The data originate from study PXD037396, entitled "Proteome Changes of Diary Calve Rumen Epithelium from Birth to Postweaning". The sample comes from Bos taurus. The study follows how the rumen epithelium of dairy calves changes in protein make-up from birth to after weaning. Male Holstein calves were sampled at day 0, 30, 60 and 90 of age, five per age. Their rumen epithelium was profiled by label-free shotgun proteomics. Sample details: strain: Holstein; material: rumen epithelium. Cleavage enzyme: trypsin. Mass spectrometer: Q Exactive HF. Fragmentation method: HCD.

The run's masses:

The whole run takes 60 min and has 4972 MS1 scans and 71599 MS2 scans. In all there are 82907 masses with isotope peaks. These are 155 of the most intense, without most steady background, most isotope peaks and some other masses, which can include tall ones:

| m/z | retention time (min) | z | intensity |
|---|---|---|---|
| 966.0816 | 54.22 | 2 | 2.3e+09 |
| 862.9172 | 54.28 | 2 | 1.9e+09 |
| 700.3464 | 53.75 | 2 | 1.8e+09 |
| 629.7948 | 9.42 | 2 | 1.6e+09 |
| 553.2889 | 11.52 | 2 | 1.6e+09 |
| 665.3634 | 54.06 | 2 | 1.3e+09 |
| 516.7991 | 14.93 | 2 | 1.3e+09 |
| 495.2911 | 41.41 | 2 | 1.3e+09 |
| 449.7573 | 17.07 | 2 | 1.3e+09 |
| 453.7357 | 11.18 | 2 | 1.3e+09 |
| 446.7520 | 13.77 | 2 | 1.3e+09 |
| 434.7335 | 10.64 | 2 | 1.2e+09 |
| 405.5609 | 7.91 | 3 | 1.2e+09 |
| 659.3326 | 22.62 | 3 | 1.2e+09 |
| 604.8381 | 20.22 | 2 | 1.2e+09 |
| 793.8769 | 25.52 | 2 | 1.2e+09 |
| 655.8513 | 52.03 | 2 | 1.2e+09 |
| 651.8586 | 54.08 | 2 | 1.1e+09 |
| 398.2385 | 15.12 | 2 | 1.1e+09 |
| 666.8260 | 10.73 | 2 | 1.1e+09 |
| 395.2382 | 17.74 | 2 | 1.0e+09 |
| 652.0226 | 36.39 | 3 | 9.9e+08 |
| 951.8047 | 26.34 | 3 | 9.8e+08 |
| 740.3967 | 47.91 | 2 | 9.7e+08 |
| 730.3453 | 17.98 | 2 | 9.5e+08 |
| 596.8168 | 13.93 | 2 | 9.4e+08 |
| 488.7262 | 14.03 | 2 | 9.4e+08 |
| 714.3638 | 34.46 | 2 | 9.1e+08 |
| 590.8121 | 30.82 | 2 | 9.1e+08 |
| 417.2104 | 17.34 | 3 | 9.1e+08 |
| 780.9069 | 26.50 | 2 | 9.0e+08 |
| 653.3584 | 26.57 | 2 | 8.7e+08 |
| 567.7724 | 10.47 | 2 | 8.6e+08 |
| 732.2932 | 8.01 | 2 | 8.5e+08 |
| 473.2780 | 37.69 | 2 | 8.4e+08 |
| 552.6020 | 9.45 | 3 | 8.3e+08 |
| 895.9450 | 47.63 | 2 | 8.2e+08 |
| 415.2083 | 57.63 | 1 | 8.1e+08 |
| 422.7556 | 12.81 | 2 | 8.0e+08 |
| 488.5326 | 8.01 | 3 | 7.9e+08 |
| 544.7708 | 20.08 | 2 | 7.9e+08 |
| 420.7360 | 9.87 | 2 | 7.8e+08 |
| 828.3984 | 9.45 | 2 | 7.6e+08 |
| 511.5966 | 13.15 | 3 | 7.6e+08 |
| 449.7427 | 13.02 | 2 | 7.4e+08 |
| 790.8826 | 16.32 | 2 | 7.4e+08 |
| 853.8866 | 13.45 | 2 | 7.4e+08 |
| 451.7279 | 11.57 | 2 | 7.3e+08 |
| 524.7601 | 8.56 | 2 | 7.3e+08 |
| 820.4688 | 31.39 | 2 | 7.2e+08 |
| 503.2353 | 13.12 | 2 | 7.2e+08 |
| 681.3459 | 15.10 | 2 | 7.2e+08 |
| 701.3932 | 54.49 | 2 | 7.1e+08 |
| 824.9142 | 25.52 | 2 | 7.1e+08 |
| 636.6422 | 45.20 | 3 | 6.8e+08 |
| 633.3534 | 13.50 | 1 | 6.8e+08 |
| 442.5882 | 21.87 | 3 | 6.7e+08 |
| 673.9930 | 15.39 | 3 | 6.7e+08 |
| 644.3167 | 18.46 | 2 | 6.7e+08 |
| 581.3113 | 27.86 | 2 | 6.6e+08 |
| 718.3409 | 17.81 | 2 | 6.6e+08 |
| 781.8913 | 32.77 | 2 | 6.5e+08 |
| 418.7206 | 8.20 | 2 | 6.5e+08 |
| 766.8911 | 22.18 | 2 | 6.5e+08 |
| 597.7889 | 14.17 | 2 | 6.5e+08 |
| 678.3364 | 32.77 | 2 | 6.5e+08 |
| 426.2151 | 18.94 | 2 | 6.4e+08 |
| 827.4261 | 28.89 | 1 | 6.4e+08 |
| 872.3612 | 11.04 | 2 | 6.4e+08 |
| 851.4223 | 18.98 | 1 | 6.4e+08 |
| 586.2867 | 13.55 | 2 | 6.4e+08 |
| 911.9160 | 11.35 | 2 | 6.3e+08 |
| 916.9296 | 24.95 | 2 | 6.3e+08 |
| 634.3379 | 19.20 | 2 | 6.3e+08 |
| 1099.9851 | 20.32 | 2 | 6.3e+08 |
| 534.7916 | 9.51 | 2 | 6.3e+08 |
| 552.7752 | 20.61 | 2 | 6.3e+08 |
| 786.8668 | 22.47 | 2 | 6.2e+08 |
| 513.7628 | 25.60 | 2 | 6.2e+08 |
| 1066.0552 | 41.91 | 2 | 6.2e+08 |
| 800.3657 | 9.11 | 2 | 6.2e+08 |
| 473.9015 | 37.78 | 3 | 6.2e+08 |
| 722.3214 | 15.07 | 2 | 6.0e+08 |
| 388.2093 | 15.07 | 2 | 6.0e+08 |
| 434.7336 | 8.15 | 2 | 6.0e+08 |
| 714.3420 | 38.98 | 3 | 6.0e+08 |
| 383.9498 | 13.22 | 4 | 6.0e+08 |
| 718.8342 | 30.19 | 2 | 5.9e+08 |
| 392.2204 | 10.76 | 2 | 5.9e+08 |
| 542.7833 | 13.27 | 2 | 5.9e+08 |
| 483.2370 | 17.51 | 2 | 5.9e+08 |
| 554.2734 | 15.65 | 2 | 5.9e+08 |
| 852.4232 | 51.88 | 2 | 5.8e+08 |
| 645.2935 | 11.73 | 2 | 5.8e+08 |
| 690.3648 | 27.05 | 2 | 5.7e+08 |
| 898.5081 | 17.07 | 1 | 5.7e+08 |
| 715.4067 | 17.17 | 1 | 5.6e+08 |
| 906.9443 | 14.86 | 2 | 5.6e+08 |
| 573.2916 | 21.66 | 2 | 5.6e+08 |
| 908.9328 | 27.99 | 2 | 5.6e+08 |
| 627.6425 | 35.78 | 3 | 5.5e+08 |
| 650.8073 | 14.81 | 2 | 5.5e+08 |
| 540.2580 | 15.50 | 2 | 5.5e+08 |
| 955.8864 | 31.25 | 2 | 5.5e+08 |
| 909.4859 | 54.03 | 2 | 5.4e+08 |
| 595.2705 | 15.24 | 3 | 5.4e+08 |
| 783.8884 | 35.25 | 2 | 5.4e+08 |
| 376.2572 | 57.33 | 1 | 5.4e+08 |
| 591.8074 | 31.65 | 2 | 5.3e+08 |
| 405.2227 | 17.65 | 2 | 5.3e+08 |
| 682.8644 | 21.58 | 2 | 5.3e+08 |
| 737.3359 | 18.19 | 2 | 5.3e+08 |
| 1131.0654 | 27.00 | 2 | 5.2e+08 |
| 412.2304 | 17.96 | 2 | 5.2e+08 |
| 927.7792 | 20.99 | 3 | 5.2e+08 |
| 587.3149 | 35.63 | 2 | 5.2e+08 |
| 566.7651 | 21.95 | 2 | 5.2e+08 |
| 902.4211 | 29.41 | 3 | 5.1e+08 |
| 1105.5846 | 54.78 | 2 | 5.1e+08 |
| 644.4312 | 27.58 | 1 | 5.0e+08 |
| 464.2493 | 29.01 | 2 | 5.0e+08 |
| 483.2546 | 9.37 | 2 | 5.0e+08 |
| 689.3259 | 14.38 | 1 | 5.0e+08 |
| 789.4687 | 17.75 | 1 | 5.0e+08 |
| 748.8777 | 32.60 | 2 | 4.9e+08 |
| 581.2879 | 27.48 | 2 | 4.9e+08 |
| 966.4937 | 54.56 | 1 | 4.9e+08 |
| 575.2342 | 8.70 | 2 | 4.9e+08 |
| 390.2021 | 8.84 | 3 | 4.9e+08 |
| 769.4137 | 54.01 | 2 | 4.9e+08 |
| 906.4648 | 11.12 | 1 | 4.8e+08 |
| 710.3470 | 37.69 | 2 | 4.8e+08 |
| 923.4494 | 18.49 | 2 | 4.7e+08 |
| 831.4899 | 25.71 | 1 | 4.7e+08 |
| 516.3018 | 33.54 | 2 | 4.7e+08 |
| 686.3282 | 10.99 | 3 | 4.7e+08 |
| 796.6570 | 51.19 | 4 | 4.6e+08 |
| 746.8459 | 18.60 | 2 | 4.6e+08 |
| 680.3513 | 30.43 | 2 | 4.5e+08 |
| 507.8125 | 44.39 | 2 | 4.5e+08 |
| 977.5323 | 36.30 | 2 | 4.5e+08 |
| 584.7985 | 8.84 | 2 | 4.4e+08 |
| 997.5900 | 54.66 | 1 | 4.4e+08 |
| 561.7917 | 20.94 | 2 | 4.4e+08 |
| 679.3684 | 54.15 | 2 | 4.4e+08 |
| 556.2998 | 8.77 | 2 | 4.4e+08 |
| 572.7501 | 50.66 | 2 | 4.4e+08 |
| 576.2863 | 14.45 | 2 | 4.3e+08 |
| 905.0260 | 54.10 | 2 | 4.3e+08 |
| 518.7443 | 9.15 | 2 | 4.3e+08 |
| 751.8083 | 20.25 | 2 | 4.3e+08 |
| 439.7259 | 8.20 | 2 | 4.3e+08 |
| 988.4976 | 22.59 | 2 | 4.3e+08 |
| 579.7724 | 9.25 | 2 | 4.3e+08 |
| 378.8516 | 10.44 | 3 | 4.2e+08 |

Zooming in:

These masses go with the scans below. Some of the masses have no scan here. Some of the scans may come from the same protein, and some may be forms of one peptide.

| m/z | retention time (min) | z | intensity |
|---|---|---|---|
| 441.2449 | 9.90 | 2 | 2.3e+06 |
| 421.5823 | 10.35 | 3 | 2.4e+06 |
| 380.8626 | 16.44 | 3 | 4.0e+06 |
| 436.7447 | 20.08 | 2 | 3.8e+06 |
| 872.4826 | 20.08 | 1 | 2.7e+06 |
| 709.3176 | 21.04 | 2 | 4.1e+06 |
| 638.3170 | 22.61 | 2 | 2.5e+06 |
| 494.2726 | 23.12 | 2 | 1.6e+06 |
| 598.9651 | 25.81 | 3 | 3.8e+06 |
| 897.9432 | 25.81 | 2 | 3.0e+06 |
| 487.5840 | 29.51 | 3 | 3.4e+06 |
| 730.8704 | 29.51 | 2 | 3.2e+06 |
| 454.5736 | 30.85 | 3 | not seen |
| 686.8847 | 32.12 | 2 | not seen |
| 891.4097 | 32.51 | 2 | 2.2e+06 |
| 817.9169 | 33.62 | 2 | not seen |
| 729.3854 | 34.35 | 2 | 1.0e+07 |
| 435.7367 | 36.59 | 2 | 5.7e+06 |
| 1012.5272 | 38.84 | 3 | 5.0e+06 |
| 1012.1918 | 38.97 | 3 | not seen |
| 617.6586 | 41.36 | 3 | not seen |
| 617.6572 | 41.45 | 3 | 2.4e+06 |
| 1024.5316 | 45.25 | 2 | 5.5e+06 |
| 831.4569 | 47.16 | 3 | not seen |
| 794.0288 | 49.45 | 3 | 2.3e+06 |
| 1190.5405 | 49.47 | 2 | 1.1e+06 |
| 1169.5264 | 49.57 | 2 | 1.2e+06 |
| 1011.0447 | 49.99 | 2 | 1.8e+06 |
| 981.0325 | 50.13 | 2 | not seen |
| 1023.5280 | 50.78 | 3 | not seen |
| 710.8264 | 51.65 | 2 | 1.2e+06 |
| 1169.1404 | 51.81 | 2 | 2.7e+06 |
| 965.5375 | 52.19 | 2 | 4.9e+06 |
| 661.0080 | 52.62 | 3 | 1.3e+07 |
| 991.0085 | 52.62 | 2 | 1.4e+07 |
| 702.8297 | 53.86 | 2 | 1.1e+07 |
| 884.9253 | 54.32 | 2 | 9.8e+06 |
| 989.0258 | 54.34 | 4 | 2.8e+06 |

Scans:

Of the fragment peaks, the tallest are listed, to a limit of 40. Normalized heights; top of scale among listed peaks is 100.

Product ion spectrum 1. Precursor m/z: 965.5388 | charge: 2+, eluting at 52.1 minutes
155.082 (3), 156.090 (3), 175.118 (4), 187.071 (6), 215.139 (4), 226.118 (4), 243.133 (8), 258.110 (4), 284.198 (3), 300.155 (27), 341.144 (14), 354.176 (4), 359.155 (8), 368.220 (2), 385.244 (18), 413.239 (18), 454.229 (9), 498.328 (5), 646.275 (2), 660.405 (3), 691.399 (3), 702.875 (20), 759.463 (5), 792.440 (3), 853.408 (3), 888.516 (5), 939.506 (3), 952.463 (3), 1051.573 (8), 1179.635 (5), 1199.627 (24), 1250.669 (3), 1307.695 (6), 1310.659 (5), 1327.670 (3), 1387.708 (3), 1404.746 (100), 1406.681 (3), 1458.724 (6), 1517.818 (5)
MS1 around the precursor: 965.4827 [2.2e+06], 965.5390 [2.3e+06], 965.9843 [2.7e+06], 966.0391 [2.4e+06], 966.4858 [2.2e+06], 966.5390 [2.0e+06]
Candidates, best first:
1. LEGLIPGAQYEVTVVSVR	firm
Assignments: 175.118 = y1; 660.405 = y6; 759.463 = y7; 888.516 = y8; 1051.573 = y9; 1179.635 = y10; 1250.669 = y11; 1307.695 = y12; 1404.746 = y13; 702.875 = y13++; 1517.818 = y14; 243.133 = b2; 300.155 = b3; 413.239 = b4; 1387.708 = y13-NH3; 215.139 = a2; 385.244 = a4; 155.082 = int PG; 187.071 = int EG; 226.118 = int PGA; 284.198 = int GLI; 354.176 = int PGAQ

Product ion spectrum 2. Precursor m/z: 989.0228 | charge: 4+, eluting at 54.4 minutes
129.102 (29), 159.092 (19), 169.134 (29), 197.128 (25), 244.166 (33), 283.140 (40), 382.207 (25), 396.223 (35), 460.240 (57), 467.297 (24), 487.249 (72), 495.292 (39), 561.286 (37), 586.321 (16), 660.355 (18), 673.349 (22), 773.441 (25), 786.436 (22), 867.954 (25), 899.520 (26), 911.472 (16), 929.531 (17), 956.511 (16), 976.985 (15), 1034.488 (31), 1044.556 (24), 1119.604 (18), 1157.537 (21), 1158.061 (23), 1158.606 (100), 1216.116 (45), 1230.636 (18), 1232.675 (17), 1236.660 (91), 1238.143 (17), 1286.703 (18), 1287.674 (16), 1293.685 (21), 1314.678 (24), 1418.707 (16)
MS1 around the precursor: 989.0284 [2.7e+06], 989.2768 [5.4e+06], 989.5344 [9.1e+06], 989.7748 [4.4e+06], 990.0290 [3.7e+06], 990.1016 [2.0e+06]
Candidates, best first:
1. VTAPPHFSPLYTFPIHIGGDPDAPVLTNVLLSVPEGGK	tentative
Assignments: 487.249 = y5; 586.321 = y6; 673.349 = y7; 786.436 = y8; 899.520 = y9; 1216.116 = b23++; 129.102 = y1-H2O; 244.166 = a3
Looks chimeric with: VPGQLPVLEGEIFDSVKPGLSAFVDQPK, 3+, precursor 989.53. Ions: 197.128 = b2; 382.207 = b4; 495.292 = b5; 1119.604 = b11; 1286.703 = y12

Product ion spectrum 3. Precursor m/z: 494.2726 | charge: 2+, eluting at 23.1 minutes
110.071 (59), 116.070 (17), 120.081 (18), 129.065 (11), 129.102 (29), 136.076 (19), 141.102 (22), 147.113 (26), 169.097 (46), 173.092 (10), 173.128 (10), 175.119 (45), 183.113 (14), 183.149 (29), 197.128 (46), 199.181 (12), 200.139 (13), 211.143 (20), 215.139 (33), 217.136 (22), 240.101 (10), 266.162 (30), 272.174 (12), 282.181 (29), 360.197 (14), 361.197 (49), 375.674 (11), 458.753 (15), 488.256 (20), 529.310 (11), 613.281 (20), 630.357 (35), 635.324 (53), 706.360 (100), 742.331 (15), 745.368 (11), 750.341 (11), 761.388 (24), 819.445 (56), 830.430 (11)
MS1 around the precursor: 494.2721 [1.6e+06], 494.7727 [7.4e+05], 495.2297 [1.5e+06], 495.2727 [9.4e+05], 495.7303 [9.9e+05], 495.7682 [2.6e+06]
Candidates, best first:
1. APLAFQAGGR	firm
Assignments: 175.119 = y1; 360.197 = y4; 488.256 = y5; 635.324 = y6; 706.360 = y7; 819.445 = y8; 458.753 = y9++; 169.097 = b2; 282.181 = b3; 141.102 = a2; 129.065 = int AG; 183.149 = int PL-CO; 211.143 = int PL; 120.081 = Imm-F

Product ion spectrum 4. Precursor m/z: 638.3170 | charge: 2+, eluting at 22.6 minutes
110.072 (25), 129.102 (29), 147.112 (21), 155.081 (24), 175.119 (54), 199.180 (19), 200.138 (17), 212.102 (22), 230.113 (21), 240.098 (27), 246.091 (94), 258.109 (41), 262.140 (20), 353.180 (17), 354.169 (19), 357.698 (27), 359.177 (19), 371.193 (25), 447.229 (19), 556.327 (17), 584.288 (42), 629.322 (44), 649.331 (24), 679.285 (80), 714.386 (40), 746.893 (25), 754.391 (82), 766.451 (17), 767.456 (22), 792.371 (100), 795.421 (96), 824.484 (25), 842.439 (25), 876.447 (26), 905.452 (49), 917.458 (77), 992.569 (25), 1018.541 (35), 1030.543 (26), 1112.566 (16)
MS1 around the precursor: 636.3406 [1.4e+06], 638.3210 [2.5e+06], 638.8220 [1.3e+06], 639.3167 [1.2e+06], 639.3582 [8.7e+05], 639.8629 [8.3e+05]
Candidates, best first:
1. MNLYGLHSGQR	firm
Assignments: 175.119 = y1; 447.229 = y4; 584.288 = y5; 754.391 = y7; 917.458 = y8; 1030.543 = y9; 246.091 = b2; 359.177 = b3; 110.072 = Imm-H

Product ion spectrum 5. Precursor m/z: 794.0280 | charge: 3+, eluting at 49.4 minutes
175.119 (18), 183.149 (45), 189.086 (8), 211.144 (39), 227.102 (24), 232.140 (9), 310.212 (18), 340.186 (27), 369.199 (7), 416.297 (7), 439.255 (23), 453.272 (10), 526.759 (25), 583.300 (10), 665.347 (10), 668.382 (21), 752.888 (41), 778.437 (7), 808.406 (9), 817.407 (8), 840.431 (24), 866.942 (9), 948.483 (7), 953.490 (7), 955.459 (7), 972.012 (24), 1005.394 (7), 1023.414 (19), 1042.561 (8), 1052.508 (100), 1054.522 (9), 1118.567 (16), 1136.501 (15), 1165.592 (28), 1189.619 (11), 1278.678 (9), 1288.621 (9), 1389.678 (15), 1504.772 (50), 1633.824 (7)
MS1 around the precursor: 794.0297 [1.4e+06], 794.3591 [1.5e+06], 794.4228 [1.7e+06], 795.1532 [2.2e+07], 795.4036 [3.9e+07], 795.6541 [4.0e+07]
Candidates, best first:
1. DTQDEATMVTSFTNEDLLHGR	good
Assignments: 175.119 = y1; 232.140 = y2; 369.199 = y3; 953.490 = y8; 1054.522 = y9; 1288.621 = y11; 1389.678 = y12; 189.086 = a2

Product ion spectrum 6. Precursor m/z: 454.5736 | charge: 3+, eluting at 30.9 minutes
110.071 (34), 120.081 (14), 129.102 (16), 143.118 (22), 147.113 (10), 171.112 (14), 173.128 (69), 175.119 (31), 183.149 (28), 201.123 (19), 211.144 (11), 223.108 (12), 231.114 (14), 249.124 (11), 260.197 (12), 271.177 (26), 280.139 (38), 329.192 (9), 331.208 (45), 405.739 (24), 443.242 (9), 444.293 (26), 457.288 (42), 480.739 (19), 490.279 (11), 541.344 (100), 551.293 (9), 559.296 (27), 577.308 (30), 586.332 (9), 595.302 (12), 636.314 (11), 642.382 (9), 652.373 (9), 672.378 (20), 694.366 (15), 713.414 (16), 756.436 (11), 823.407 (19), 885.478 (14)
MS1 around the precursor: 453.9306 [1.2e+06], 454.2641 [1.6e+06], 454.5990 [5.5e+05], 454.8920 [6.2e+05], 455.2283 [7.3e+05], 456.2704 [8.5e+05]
Candidates, best first:
1. EFTVEGLEPGRK	good
Assignments: 147.113 = y1; 457.288 = y4; 586.332 = y5; 756.436 = y7; 885.478 = y8; 443.242 = y8++; 129.102 = y1-H2O; 249.124 = a2; 120.081 = Imm-F

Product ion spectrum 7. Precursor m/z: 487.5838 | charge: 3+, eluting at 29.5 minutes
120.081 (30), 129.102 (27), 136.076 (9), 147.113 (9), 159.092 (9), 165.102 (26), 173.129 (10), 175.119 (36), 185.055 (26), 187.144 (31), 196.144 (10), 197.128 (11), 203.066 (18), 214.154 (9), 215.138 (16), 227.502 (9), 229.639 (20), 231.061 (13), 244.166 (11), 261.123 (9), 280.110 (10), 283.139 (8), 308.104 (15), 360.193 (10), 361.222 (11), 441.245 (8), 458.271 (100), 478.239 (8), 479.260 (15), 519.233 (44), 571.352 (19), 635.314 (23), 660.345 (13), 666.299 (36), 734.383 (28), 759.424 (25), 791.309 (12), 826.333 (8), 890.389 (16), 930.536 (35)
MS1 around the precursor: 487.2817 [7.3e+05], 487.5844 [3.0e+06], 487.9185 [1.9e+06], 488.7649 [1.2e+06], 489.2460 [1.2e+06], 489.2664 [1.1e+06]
Candidates, best first:
1. DDN(+0.98)GKPYVLPSVR	good
Assignments: 175.119 = y1; 361.222 = y3; 458.271 = y4; 229.639 = y4++; 571.352 = y5; 930.536 = y8; 231.061 = b2; 791.309 = b7; 890.389 = b8; 441.245 = y4-NH3; 203.066 = a2; 261.123 = int PY; 360.193 = int PYV; 136.076 = Imm-Y

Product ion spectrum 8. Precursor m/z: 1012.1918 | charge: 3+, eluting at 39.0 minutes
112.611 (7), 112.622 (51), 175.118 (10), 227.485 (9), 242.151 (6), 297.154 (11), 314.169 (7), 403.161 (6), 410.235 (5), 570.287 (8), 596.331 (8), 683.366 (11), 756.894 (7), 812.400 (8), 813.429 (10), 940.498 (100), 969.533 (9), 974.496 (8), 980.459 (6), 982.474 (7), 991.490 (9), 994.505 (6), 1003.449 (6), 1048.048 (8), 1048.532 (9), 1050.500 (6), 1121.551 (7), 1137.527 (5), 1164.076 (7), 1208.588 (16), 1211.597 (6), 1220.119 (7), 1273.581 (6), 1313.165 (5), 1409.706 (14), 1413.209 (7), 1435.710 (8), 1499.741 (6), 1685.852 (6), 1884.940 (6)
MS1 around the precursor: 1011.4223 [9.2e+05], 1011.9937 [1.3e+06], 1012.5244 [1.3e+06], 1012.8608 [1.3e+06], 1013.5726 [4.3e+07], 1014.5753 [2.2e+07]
Candidates, best first:
1. IPAQSVILLHAC(+57.02)AHNPTGVDPRPEQWK	tentative
Assignments: 940.498 = y7; 1211.597 = y10; 1409.706 = y12; 1050.500 = y18++; 1220.119 = y21++; 1313.165 = y23++; 974.496 = y26+++; 410.235 = b4; 596.331 = b6; 813.429 = b15++; 1048.048 = b20++; 1435.710 = b26-H2O++; 297.154 = int PAQ

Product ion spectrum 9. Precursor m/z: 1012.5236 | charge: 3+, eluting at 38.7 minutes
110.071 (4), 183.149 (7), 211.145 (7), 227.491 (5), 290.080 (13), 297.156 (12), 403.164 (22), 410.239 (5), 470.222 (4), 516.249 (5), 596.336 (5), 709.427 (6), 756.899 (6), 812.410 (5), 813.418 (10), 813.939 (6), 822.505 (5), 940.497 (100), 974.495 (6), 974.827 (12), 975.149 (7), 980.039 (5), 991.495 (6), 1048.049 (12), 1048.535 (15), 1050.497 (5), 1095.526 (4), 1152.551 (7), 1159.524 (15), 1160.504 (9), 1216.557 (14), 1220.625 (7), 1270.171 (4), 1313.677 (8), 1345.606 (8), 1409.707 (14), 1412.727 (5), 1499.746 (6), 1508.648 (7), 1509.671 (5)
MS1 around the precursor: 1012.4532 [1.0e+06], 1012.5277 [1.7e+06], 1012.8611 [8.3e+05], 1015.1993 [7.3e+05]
Candidates, best first:
1. IPAQSVILLHAC(+57.02)AHN(+0.98)PTGVDPRPEQWK	speculative
2. IPAQSVILLHAC(+57.02)AHNPTGVDPRPEQWK picked at isotope +1	speculative
Assignments for the first candidate: 940.497 = y7; 1409.707 = y12; 1220.625 = y21++; 1270.171 = y22++; 1313.677 = y23++; 974.827 = y26+++; 211.145 = b2; 410.239 = b4; 596.336 = b6; 709.427 = b7; 822.505 = b8; 813.939 = b15++; 1048.535 = b20++; 183.149 = a2; 297.156 = int PAQ; 470.222 = int PTGVD; 110.071 = Imm-H

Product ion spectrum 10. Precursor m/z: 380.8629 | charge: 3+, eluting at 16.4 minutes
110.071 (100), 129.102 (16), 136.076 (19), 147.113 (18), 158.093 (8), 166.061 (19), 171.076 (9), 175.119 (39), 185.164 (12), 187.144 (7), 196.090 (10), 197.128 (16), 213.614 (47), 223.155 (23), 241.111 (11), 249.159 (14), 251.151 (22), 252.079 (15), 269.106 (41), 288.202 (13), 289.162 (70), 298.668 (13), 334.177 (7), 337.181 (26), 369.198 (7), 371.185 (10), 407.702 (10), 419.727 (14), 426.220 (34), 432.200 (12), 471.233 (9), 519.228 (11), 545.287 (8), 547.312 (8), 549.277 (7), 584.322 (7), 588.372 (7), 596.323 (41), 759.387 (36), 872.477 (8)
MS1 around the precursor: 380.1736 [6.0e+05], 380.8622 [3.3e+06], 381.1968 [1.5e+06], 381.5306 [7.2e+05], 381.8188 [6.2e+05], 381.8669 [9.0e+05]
Candidates, best first:
1. MHLYGLHGGR	firm
Assignments: 175.119 = y1; 289.162 = y3; 426.220 = y4; 213.614 = y4++; 596.323 = y6; 298.668 = y6++; 759.387 = y7; 872.477 = y8; 337.181 = y9+++; 269.106 = b2; 158.093 = y1-NH3; 241.111 = a2; 223.155 = int HL-CO; 251.151 = int HL; 334.177 = int LYG; 471.233 = int HLYG; 110.071 = Imm-H; 136.076 = Imm-Y

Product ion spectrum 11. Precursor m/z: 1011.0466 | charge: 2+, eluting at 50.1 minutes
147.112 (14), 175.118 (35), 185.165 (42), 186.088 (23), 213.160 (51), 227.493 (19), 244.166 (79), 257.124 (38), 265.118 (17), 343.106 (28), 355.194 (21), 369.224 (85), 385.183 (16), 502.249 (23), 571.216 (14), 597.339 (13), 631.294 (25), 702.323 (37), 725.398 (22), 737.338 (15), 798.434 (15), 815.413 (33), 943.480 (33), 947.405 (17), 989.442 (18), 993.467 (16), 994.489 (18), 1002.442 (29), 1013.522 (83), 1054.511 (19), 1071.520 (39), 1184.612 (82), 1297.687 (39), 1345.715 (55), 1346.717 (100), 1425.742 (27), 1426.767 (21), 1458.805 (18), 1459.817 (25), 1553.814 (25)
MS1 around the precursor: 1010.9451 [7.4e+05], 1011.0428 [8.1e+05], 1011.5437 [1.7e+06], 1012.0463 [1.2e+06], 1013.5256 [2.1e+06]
Candidates, best first:
1. GQTYILPIQVNPVNDPPR	good
Assignments: 175.118 = y1; 369.224 = y3; 1345.715 = y12; 1458.805 = y13; 186.088 = b2; 1459.817 = y13 M+1

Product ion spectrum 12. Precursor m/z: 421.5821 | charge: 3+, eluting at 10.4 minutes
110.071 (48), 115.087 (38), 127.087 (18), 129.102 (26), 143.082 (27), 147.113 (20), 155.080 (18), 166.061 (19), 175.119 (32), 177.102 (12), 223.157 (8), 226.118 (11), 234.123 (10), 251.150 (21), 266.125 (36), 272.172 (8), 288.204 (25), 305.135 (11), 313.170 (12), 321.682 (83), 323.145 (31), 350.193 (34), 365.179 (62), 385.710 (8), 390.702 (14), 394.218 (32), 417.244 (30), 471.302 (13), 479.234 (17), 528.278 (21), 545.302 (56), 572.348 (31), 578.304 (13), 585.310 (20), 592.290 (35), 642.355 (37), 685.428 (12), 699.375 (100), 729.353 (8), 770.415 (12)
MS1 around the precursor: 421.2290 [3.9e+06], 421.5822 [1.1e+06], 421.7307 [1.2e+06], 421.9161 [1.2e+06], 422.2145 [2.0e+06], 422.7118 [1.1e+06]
Candidates, best first:
1. HNVQVLTAKPR	firm
Assignments: 175.119 = y1; 272.172 = y2; 471.302 = y4; 572.348 = y5; 685.428 = y6; 479.234 = b4; 578.304 = b5; 110.071 = Imm-H

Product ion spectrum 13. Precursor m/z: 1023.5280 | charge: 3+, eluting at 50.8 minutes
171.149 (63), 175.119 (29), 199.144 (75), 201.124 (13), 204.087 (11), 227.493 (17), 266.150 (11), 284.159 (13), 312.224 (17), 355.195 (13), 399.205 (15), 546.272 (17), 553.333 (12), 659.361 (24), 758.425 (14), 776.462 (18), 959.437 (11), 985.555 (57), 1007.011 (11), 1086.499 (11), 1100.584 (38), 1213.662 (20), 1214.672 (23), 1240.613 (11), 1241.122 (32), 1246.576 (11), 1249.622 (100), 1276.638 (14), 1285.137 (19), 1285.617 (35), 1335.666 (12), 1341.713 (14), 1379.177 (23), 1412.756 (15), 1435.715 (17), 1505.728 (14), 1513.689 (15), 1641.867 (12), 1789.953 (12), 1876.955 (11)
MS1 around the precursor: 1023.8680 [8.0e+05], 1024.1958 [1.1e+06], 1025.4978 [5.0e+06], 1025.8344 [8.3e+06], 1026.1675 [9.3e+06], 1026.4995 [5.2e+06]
Candidates, best first:
1. VVLSTAPGTETHSFTQAQLDGGLVLFSHR	firm
Assignments: 175.119 = y1; 399.205 = y3; 546.272 = y4; 659.361 = y5; 758.425 = y6; 985.555 = y9; 1100.584 = y10; 1213.662 = y11; 1341.713 = y12; 1412.756 = y13; 1641.867 = y15; 1007.011 = y18++; 1249.622 = y23++; 1285.137 = y24++; 1379.177 = y26++; 1435.715 = y27++; 199.144 = b2; 312.224 = b3; 1335.666 = b26++; 1240.613 = y23-H2O++; 1241.122 = y23-NH3++; 1276.638 = y24-NH3++; 553.333 = b6-H2O; 171.149 = a2; 201.124 = int LS; 1214.672 = y11 M+1

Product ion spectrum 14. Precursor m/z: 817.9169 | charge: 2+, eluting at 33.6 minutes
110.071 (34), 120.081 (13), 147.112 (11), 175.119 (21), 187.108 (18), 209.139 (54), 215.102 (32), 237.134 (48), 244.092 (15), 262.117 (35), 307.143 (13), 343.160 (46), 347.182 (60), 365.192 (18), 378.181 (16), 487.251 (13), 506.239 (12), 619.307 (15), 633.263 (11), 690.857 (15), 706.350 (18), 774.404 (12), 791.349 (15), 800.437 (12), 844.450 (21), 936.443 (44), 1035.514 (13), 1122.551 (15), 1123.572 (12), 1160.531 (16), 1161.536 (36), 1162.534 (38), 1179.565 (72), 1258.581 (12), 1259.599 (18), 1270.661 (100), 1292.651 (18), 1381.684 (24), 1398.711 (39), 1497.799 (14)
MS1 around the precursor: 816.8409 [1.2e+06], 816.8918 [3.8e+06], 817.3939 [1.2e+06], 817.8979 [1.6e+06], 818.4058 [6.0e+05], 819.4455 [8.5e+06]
Candidates, best first:
1. VNQIGSVTESLQAC(+57.02)K picked at isotope +1	good
Assignments: 147.112 = y1; 307.143 = y2; 378.181 = y3; 506.239 = y4; 706.350 = y6; 936.443 = y8; 1035.514 = y9; 1122.551 = y10; 1179.565 = y11; 1292.651 = y12; 1162.534 = y11-NH3

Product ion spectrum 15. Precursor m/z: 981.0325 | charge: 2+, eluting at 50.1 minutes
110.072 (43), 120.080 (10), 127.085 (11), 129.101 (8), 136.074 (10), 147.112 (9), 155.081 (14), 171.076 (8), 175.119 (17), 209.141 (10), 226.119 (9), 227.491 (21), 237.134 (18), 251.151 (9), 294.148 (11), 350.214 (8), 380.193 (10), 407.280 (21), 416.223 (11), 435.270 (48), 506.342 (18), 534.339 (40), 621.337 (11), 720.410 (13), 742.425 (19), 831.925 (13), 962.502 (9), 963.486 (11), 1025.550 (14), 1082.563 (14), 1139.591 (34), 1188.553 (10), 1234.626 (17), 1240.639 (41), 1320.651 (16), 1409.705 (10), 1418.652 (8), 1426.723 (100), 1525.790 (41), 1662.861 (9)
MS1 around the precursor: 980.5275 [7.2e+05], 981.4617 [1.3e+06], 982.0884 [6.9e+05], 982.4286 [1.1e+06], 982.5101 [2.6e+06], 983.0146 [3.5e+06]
Candidates, best first:
1. ALLHVWTGGPWPQGATLR picked at isotope +1	firm
Assignments: 175.119 = y1; 742.425 = y7; 1025.550 = y9; 1082.563 = y10; 1139.591 = y11; 1240.639 = y12; 1426.723 = y13; 1525.790 = y14; 1662.861 = y15; 831.925 = y15++; 435.270 = b4; 534.339 = b5; 720.410 = b6; 1409.705 = y13-NH3; 506.342 = a5; 127.085 = int GP-CO; 155.081 = int GP; 209.141 = int HV-CO; 226.119 = int PQ; 237.134 = int HV; 251.151 = int LH; 110.072 = Imm-H

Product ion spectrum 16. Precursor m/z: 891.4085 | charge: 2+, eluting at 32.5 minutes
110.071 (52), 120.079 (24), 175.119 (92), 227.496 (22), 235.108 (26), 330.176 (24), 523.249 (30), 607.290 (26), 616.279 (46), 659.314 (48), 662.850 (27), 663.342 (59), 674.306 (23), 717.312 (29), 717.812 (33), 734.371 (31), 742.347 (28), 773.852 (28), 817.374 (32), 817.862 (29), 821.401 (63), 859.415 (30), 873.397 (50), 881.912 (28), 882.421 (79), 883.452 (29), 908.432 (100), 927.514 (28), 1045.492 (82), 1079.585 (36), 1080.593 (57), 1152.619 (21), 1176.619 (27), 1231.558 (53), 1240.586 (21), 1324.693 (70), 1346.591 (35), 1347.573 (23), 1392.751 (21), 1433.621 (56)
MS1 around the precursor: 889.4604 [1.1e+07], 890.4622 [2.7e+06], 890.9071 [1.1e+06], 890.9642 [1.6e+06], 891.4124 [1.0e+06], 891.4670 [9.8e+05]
Candidates, best first:
1. FSLSDGEHSSAGHFFR picked at isotope +1	firm
Assignments: 175.119 = y1; 663.342 = y5; 734.371 = y6; 821.401 = y7; 908.432 = y8; 1045.492 = y9; 523.249 = y9++; 1231.558 = y11; 616.279 = y11++; 1346.591 = y12; 1433.621 = y13; 717.312 = y13++; 773.852 = y14++; 817.374 = y15++; 235.108 = b2; 607.290 = y11-H2O++; 330.176 = b3-H2O; 881.912 = precursor-H2O++; 110.071 = Imm-H; 120.079 = Imm-F; 717.812 = y13++ M+1; 882.421 = precursor-H2O++ M+1

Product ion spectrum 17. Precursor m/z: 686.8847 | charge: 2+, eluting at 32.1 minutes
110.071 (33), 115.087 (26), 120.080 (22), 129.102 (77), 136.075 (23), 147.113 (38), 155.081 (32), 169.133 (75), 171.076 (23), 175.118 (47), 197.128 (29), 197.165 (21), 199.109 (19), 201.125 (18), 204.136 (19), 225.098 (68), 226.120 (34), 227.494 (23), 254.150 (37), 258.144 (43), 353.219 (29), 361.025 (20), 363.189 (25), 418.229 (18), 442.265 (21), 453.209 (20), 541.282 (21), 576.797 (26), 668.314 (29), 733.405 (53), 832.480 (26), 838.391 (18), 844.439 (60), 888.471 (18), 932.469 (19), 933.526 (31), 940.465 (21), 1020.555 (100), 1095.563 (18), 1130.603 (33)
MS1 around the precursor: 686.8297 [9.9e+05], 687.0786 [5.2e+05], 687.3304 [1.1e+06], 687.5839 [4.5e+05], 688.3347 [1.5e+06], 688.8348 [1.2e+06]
Candidates, best first:
1. VGPVSTVGLTVSEK	firm
Assignments: 147.113 = y1; 363.189 = y3; 733.405 = y7; 832.480 = y8; 933.526 = y9; 1020.555 = y10; 254.150 = b3; 353.219 = b4; 258.144 = y2-H2O; 129.102 = a2

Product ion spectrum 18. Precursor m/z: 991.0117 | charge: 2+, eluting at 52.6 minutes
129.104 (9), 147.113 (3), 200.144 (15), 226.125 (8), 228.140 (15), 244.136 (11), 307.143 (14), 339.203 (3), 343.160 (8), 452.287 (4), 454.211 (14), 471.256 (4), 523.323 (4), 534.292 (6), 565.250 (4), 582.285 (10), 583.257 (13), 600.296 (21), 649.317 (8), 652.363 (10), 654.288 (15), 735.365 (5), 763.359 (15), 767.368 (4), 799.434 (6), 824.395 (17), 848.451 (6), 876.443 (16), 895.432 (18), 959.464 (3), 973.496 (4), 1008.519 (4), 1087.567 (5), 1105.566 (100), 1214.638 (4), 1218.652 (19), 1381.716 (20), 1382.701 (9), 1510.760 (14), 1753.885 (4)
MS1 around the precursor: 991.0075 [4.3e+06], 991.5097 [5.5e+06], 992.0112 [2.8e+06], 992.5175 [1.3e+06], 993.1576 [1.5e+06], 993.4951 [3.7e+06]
Candidates, best first:
1. NLDKEYLPIAGLAEFC(+57.02)K	firm
Assignments: 147.113 = y1; 307.143 = y2; 454.211 = y3; 583.257 = y4; 654.288 = y5; 767.368 = y6; 824.395 = y7; 895.432 = y8; 1008.519 = y9; 1105.566 = y10; 1218.652 = y11; 1381.716 = y12; 1510.760 = y13; 1753.885 = y15; 343.160 = b3; 471.256 = b4; 600.296 = b5; 763.359 = b6; 876.443 = b7; 973.496 = b8; 1214.638 = b11; 1087.567 = y10-H2O; 582.285 = b5-H2O; 735.365 = a6; 848.451 = a7; 339.203 = int PIAG; 452.287 = int PIAGL; 523.323 = int PIAGLA; 534.292 = int KEYL

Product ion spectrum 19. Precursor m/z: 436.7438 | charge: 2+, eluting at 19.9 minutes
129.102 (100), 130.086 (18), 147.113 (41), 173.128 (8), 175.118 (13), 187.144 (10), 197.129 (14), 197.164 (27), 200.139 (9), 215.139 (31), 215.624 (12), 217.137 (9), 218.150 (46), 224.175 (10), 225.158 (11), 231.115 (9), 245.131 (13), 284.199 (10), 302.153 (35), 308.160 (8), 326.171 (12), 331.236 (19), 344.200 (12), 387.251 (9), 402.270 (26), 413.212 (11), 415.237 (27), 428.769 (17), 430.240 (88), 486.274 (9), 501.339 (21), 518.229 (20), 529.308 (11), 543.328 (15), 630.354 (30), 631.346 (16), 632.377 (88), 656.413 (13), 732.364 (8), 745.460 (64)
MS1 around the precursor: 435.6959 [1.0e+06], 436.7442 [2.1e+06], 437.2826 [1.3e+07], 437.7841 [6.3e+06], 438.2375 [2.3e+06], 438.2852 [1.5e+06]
Candidates, best first:
1. ELTVPGTR	firm
Assignments: 175.118 = y1; 430.240 = y4; 215.624 = y4++; 529.308 = y5; 630.354 = y6; 413.212 = y4-NH3; 326.171 = b3-H2O; 215.139 = a2
Looks chimeric with: KLMVALAK, 2+, precursor 437.28. Ions: 147.113 = y1; 218.150 = y2; 402.270 = y4; 501.339 = y5; 543.328 = b5; 632.377 = y6; 656.413 = b6; 745.460 = y7

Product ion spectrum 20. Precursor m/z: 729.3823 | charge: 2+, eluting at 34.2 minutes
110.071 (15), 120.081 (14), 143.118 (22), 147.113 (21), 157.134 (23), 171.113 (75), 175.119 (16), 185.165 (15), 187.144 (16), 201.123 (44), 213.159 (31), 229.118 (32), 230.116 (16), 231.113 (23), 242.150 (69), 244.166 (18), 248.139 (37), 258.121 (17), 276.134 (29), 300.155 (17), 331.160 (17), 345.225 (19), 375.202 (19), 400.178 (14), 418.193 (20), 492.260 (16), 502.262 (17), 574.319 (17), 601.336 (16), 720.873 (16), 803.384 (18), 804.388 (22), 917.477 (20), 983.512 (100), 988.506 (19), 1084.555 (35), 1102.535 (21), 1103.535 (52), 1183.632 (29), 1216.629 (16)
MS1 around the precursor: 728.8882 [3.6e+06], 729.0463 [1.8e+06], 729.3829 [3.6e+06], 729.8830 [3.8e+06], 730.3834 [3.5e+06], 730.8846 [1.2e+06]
Candidates, best first:
1. VAAIDALN(+0.98)DGELQK	good
Assignments: 147.113 = y1; 574.319 = y5; 804.388 = y7; 917.477 = y8; 988.506 = y9; 1103.535 = y10; 1216.629 = y11; 171.113 = b2; 242.150 = b3; 143.118 = a2; 720.873 = precursor-NH3++; 300.155 = int AID

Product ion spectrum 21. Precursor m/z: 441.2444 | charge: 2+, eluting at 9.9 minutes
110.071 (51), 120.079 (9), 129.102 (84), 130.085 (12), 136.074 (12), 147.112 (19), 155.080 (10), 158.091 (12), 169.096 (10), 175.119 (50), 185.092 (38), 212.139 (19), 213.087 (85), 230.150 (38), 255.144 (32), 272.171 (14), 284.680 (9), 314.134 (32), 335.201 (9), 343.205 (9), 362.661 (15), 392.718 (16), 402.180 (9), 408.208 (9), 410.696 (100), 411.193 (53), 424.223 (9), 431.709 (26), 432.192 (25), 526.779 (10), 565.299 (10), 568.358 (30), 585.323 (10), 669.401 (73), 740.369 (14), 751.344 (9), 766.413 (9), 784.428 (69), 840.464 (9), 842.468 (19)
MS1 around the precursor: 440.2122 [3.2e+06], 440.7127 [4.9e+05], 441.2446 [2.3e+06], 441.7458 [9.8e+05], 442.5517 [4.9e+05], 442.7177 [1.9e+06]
Candidates, best first:
1. PDTKPAPR	firm
Assignments: 175.119 = y1; 272.171 = y2; 343.205 = y3; 568.358 = y5; 284.680 = y5++; 669.401 = y6; 335.201 = y6++; 784.428 = y7; 392.718 = y7++; 213.087 = b2; 314.134 = b3; 158.091 = y1-NH3; 255.144 = y2-NH3; 766.413 = y7-H2O; 185.092 = a2; 169.096 = int PA; 212.139 = int TK-H2O; 230.150 = int TK

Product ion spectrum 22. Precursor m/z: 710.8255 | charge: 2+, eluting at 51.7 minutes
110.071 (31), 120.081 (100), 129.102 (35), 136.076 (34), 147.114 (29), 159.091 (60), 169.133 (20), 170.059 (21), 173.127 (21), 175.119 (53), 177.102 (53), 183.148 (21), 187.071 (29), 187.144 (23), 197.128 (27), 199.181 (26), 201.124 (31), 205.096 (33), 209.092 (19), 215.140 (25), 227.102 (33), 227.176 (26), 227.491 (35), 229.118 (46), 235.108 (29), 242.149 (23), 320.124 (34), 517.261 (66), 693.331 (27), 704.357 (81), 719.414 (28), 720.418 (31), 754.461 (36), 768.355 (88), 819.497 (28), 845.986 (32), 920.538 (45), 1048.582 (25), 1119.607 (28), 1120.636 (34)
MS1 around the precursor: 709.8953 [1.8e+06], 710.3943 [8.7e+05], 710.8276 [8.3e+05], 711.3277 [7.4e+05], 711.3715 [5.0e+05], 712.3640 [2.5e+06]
Candidates, best first:
1. GFDFSVPFTEM(+15.99)K	good
Assignments: 147.114 = y1; 768.355 = y6; 205.096 = b2; 320.124 = b3; 129.102 = y1-H2O; 704.357 = y6-CH4SO; 177.102 = a2; 120.081 = Imm-F

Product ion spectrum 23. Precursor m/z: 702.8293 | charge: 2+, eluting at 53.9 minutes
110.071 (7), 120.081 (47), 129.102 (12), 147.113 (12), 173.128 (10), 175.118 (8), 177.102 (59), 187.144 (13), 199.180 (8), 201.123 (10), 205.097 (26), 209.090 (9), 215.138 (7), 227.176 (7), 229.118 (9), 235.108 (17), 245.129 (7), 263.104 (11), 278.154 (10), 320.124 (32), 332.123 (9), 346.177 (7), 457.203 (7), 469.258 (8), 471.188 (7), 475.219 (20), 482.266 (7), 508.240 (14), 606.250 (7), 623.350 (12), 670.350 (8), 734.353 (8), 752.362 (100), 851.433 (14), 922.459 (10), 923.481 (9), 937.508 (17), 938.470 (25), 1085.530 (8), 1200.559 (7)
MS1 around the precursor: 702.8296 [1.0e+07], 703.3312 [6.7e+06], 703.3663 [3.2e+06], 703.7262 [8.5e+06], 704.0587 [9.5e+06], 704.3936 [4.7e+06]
Against scan 22, this peptide measures about 15.99 Da lighter. The peaks in common include scan 22's b2, b3 and y1. Moved by the same mass: scan 22's y6 to 752.362.
Candidates, best first:
1. GFDFSVPFTEMK	firm
Assignments: 147.113 = y1; 278.154 = y2; 508.240 = y4; 752.362 = y6; 851.433 = y7; 938.470 = y8; 1085.530 = y9; 1200.559 = y10; 205.097 = b2; 320.124 = b3; 129.102 = y1-H2O; 734.353 = y6-H2O; 177.102 = a2; 235.108 = int FS; 245.129 = int PF; 263.104 = int FD; 346.177 = int PFT; 475.219 = int PFTE; 120.081 = Imm-F

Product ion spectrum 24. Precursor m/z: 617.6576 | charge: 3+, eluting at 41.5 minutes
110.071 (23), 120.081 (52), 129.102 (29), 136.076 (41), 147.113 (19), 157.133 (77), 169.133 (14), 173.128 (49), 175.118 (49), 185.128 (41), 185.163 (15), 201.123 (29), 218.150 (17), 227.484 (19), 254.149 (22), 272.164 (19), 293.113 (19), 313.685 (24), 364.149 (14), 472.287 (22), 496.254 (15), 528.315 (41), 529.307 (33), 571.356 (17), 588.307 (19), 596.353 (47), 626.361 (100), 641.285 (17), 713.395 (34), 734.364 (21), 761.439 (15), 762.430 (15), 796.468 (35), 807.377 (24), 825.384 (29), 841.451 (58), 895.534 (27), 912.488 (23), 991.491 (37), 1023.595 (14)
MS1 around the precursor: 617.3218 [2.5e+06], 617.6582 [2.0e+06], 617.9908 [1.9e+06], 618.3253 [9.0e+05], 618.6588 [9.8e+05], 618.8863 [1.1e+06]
Candidates, best first:
1. APHN(+0.98)GFLSLAGASPGPVTR picked at isotope +1	good
Assignments: 175.118 = y1; 472.287 = y4; 529.307 = y5; 626.361 = y6; 313.685 = y6++; 713.395 = y7; 841.451 = y9; 912.488 = y10; 825.384 = b8; 807.377 = b8-H2O; 991.491 = b10-H2O; 496.254 = b10-H2O++; 157.133 = int LA-CO; 173.128 = int LS-CO; 185.128 = int LA; 201.123 = int LS; 254.149 = int GPV; 110.071 = Imm-H; 120.081 = Imm-F

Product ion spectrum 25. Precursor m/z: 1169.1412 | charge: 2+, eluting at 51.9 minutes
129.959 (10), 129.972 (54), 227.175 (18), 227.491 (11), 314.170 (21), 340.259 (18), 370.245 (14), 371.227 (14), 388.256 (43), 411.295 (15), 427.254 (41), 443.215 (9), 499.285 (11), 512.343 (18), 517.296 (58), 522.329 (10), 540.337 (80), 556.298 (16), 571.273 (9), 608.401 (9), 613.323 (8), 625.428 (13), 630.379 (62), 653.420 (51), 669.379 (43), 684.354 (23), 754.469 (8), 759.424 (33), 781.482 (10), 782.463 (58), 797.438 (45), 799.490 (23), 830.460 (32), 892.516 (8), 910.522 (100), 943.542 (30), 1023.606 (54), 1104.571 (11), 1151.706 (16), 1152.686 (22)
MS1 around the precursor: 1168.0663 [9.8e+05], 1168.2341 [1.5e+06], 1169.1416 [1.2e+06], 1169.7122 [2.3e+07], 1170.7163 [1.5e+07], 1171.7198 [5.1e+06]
Candidates, best first:
1. IIAELEVFERSSVSPLPPTPR	speculative
2. ISVAGVTSGNVAYLAHAIHQVTK picked at isotope +1	speculative
Assignments for the first candidate: 227.175 = b2; 427.254 = b4; 540.337 = b5; 669.379 = b6; 517.296 = y10-NH3++; 522.329 = b5-H2O; 512.343 = a5; 314.170 = int IAE; 443.215 = int AELE

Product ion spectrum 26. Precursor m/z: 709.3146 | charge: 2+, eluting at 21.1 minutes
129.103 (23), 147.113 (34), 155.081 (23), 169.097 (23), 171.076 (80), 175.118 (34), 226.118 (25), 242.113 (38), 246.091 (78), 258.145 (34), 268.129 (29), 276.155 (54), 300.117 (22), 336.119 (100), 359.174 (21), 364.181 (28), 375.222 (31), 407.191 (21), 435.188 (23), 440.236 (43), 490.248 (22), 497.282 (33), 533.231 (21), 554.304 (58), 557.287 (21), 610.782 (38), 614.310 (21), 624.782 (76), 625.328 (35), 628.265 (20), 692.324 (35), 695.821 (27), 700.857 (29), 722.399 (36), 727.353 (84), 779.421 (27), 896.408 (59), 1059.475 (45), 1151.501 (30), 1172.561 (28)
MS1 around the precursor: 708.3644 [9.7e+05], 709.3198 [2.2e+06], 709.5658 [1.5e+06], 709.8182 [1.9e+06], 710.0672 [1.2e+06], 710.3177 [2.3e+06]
Candidates, best first:
1. MNLYGFHDHQR	good
Assignments: 175.118 = y1; 440.236 = y3; 692.324 = y5; 896.408 = y7; 1059.475 = y8; 1172.561 = y9; 246.091 = b2; 359.174 = b3

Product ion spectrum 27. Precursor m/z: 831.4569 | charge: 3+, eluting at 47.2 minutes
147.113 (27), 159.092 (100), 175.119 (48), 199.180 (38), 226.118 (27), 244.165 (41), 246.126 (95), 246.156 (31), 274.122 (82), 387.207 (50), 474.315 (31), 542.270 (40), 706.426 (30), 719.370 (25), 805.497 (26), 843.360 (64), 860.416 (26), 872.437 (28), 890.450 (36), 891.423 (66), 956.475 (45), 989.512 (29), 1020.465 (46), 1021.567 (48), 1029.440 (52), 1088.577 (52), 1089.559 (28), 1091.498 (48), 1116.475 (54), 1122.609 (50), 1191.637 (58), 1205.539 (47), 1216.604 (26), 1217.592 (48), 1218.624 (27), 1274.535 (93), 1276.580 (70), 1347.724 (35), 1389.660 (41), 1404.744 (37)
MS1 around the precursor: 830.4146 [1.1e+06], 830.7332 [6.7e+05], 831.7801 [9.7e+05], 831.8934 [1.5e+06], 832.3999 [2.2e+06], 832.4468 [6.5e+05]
Candidates, best first:
1. AHLQGPAGASVVGPQTSEVFAITVR	good
Assignments: 175.119 = y1; 706.426 = y6; 805.497 = y7; 1021.567 = y9; 1122.609 = y10; 1347.724 = y12; 1404.744 = y13; 890.450 = b10; 989.512 = b11; 1088.577 = b12; 872.437 = b10-H2O; 226.118 = int GPA
Looks chimeric with: C(+57.02)LLANAEGDGELC(+57.02)IK, 2+, precursor 831.90. Ions: 147.113 = y1; 274.122 = b2; 387.207 = b3; 719.370 = y6; 891.423 = y8; 1020.465 = y9; 1091.498 = y10; 1205.539 = y11; 1276.580 = y12; 1389.660 = y13

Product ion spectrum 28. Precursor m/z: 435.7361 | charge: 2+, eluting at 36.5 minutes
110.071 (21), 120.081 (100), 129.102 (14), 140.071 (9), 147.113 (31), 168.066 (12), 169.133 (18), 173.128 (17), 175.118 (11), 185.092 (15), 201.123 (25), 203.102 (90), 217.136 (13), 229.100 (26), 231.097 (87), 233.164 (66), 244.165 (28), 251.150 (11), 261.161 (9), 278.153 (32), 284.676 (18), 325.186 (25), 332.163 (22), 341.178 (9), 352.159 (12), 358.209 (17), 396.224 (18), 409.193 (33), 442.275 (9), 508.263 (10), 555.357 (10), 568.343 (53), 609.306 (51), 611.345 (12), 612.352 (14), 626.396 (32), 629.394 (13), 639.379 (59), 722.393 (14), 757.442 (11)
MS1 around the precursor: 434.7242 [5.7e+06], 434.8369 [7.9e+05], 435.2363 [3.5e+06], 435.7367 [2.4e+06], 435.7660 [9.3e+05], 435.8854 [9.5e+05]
Candidates, best first: no reliable match

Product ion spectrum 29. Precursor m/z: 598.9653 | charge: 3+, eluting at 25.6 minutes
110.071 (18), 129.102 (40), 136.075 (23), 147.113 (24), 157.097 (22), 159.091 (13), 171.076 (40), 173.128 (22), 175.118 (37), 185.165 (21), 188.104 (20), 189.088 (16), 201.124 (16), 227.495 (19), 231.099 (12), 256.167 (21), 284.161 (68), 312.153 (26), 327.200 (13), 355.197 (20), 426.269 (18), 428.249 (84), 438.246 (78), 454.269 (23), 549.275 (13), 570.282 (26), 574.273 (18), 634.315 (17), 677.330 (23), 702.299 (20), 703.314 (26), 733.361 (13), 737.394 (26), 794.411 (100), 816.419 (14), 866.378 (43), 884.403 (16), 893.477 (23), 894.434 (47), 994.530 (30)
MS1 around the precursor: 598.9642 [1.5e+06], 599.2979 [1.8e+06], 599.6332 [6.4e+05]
Candidates, best first:
1. VGGEETEVTVGGLEPGHK	good
Assignments: 147.113 = y1; 438.246 = y4; 737.394 = y7; 794.411 = y8; 893.477 = y9; 994.530 = y10; 157.097 = b2; 702.299 = b7; 549.275 = y5-H2O; 884.403 = b9-H2O; 129.102 = a2; 327.200 = int VGGL; 110.071 = Imm-H

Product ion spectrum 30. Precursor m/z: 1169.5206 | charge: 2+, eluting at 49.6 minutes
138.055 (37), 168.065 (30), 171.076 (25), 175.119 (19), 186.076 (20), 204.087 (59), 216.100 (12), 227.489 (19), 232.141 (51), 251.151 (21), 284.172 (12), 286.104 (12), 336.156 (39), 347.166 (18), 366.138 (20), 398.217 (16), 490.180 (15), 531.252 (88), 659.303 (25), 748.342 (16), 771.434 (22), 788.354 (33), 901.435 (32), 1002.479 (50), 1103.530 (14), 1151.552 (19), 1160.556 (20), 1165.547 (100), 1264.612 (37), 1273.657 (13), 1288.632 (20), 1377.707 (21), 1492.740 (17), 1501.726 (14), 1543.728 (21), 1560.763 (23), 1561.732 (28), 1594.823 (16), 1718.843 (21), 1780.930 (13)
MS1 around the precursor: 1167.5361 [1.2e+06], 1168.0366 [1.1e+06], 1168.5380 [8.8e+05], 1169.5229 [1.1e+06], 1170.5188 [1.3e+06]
Candidates, best first:
1. GTDSDSGPEDLVYTLEQPSN(+0.98)GR	firm
Assignments: 175.119 = y1; 232.141 = y2; 347.166 = y3; 531.252 = y5; 659.303 = y6; 788.354 = y7; 901.435 = y8; 1002.479 = y9; 1165.547 = y10; 1264.612 = y11; 1377.707 = y12; 1492.740 = y13; 1718.843 = y15

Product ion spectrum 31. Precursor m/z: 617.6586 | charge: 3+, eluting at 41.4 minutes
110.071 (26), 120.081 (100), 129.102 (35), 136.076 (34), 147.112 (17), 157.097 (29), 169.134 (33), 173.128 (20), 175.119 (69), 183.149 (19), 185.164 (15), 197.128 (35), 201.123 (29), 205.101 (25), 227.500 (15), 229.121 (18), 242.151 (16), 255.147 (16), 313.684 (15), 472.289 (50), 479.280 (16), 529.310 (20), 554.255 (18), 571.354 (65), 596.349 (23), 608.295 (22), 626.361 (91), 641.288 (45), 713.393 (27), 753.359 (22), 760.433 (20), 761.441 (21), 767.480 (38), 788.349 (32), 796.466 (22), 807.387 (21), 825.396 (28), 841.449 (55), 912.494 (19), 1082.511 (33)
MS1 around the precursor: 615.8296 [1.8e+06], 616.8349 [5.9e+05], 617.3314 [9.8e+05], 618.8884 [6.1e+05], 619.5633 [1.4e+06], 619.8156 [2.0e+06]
Candidates, best first:
1. APHN(+0.98)GFLSLAGASPGPVTR picked at isotope +1	good
Assignments: 175.119 = y1; 472.289 = y4; 529.310 = y5; 626.361 = y6; 313.684 = y6++; 713.393 = y7; 841.449 = y9; 912.494 = y10; 825.396 = b8; 169.134 = int PV-CO; 173.128 = int LS-CO; 197.128 = int PV; 201.123 = int LS; 242.151 = int LAG; 110.071 = Imm-H; 120.081 = Imm-F

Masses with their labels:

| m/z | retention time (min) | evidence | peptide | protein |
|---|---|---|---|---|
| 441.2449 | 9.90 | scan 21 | PDTKPAPR | TNXB |
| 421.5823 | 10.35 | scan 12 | HNVQVLTAKPR | CSPG4 |
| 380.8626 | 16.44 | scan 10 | MHLYGLHGGR | TNXB |
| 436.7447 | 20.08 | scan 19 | ELTVPGTR | TNXB |
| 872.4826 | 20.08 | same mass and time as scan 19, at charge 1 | ELTVPGTR | TNXB |
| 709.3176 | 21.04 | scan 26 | MNLYGFHDHQR | TNXB |
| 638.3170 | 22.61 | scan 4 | MNLYGLHSGQR | TNXB |
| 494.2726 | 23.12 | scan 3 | APLAFQAGGR | CSPG4 |
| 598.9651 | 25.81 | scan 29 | VGGEETEVTVGGLEPGHK | TNXB |
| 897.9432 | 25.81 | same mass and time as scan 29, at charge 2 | VGGEETEVTVGGLEPGHK | TNXB |
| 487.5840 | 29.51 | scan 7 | DDN(+0.98)GKPYVLPSVR | GOT2 |
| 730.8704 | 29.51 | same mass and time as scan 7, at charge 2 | DDN(+0.98)GKPYVLPSVR | GOT2 |
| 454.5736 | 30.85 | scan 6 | EFTVEGLEPGRK | TNXB |
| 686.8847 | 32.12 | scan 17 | VGPVSTVGLTVSEK | TNXB |
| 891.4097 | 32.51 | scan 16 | FSLSDGEHSSAGHFFR picked at isotope +1 | CSPG4 |
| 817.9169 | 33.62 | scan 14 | VNQIGSVTESLQAC(+57.02)K picked at isotope +1 | ENO1 (or a close relative) |
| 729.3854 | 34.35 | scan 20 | VAAIDALN(+0.98)DGELQK | ST13 |
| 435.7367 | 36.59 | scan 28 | not assigned | - |
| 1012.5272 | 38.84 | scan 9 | IPAQSVILLHAC(+57.02)AHN(+0.98)PTGVDPRPEQWK (only a guess) | GOT2, if the peptide is right |
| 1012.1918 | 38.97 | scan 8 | IPAQSVILLHAC(+57.02)AHNPTGVDPRPEQWK (uncertain) | GOT2, if the peptide is right |
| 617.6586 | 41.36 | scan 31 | APHN(+0.98)GFLSLAGASPGPVTR picked at isotope +1 | CSPG4 |
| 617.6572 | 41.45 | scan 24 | APHN(+0.98)GFLSLAGASPGPVTR picked at isotope +1 | CSPG4 |
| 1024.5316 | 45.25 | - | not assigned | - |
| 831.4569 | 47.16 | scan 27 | AHLQGPAGASVVGPQTSEVFAITVR | CSPG4 |
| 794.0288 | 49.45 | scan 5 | DTQDEATMVTSFTNEDLLHGR | CSPG4 |
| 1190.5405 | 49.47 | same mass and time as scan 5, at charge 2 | DTQDEATMVTSFTNEDLLHGR | CSPG4 |
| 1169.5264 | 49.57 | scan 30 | GTDSDSGPEDLVYTLEQPSN(+0.98)GR | CSPG4 |
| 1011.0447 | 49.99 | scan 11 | GQTYILPIQVNPVNDPPR | CSPG4 |
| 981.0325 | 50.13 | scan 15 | ALLHVWTGGPWPQGATLR picked at isotope +1 | CSPG4 |
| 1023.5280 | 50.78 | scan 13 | VVLSTAPGTETHSFTQAQLDGGLVLFSHR | CSPG4 |
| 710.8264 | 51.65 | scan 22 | GFDFSVPFTEM(+15.99)K | TNXB |
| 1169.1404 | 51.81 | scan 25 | IIAELEVFERSSVSPLPPTPR (only a guess) | - |
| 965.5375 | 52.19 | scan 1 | LEGLIPGAQYEVTVVSVR | TNXB |
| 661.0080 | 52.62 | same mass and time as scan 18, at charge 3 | NLDKEYLPIAGLAEFC(+57.02)K | GOT2 |
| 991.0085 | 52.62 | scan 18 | NLDKEYLPIAGLAEFC(+57.02)K | GOT2 |
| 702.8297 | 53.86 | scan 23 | GFDFSVPFTEMK | TNXB |
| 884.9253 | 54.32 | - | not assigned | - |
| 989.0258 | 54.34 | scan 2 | VTAPPHFSPLYTFPIHIGGDPDAPVLTNVLLSVPEGGK (uncertain) | CSPG4, if the peptide is right |

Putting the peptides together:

- Scans 1, 4, 6, 10, 17, 19, 21, 22, 23, 26 and 29: 10 peptides of Tenascin XB (TNXB, A0AAA9RSG2). These scans cover residues 2791-2804, 3025-3035, 3243-3253, 3339-3356, 3359-3368, 3477-3484, 3630-3641, 3838-3845, 3940-3957 and 4348-4359 of its 4372 residues.
- Scans 3, 5, 11, 12, 13, 15, 16, 24, 27, 30 and 31: 10 peptides of Chondroitin sulfate proteoglycan 4 (CSPG4, F1MY84). These scans cover residues 237-246, 534-551, 946-966, 1496-1546, 1555-1570, 1799-1823, 1872-1890, 2042-2059 and 2252-2262 of its 2319 residues. Scan 2 may belong here too.
- Scans 7 and 18: 2 peptides of Aspartate aminotransferase, mitochondrial (GOT2, P12344). These scans cover residues 69-81 and 91-107 of its 430 residues. Scans 8 and 9 may belong here too.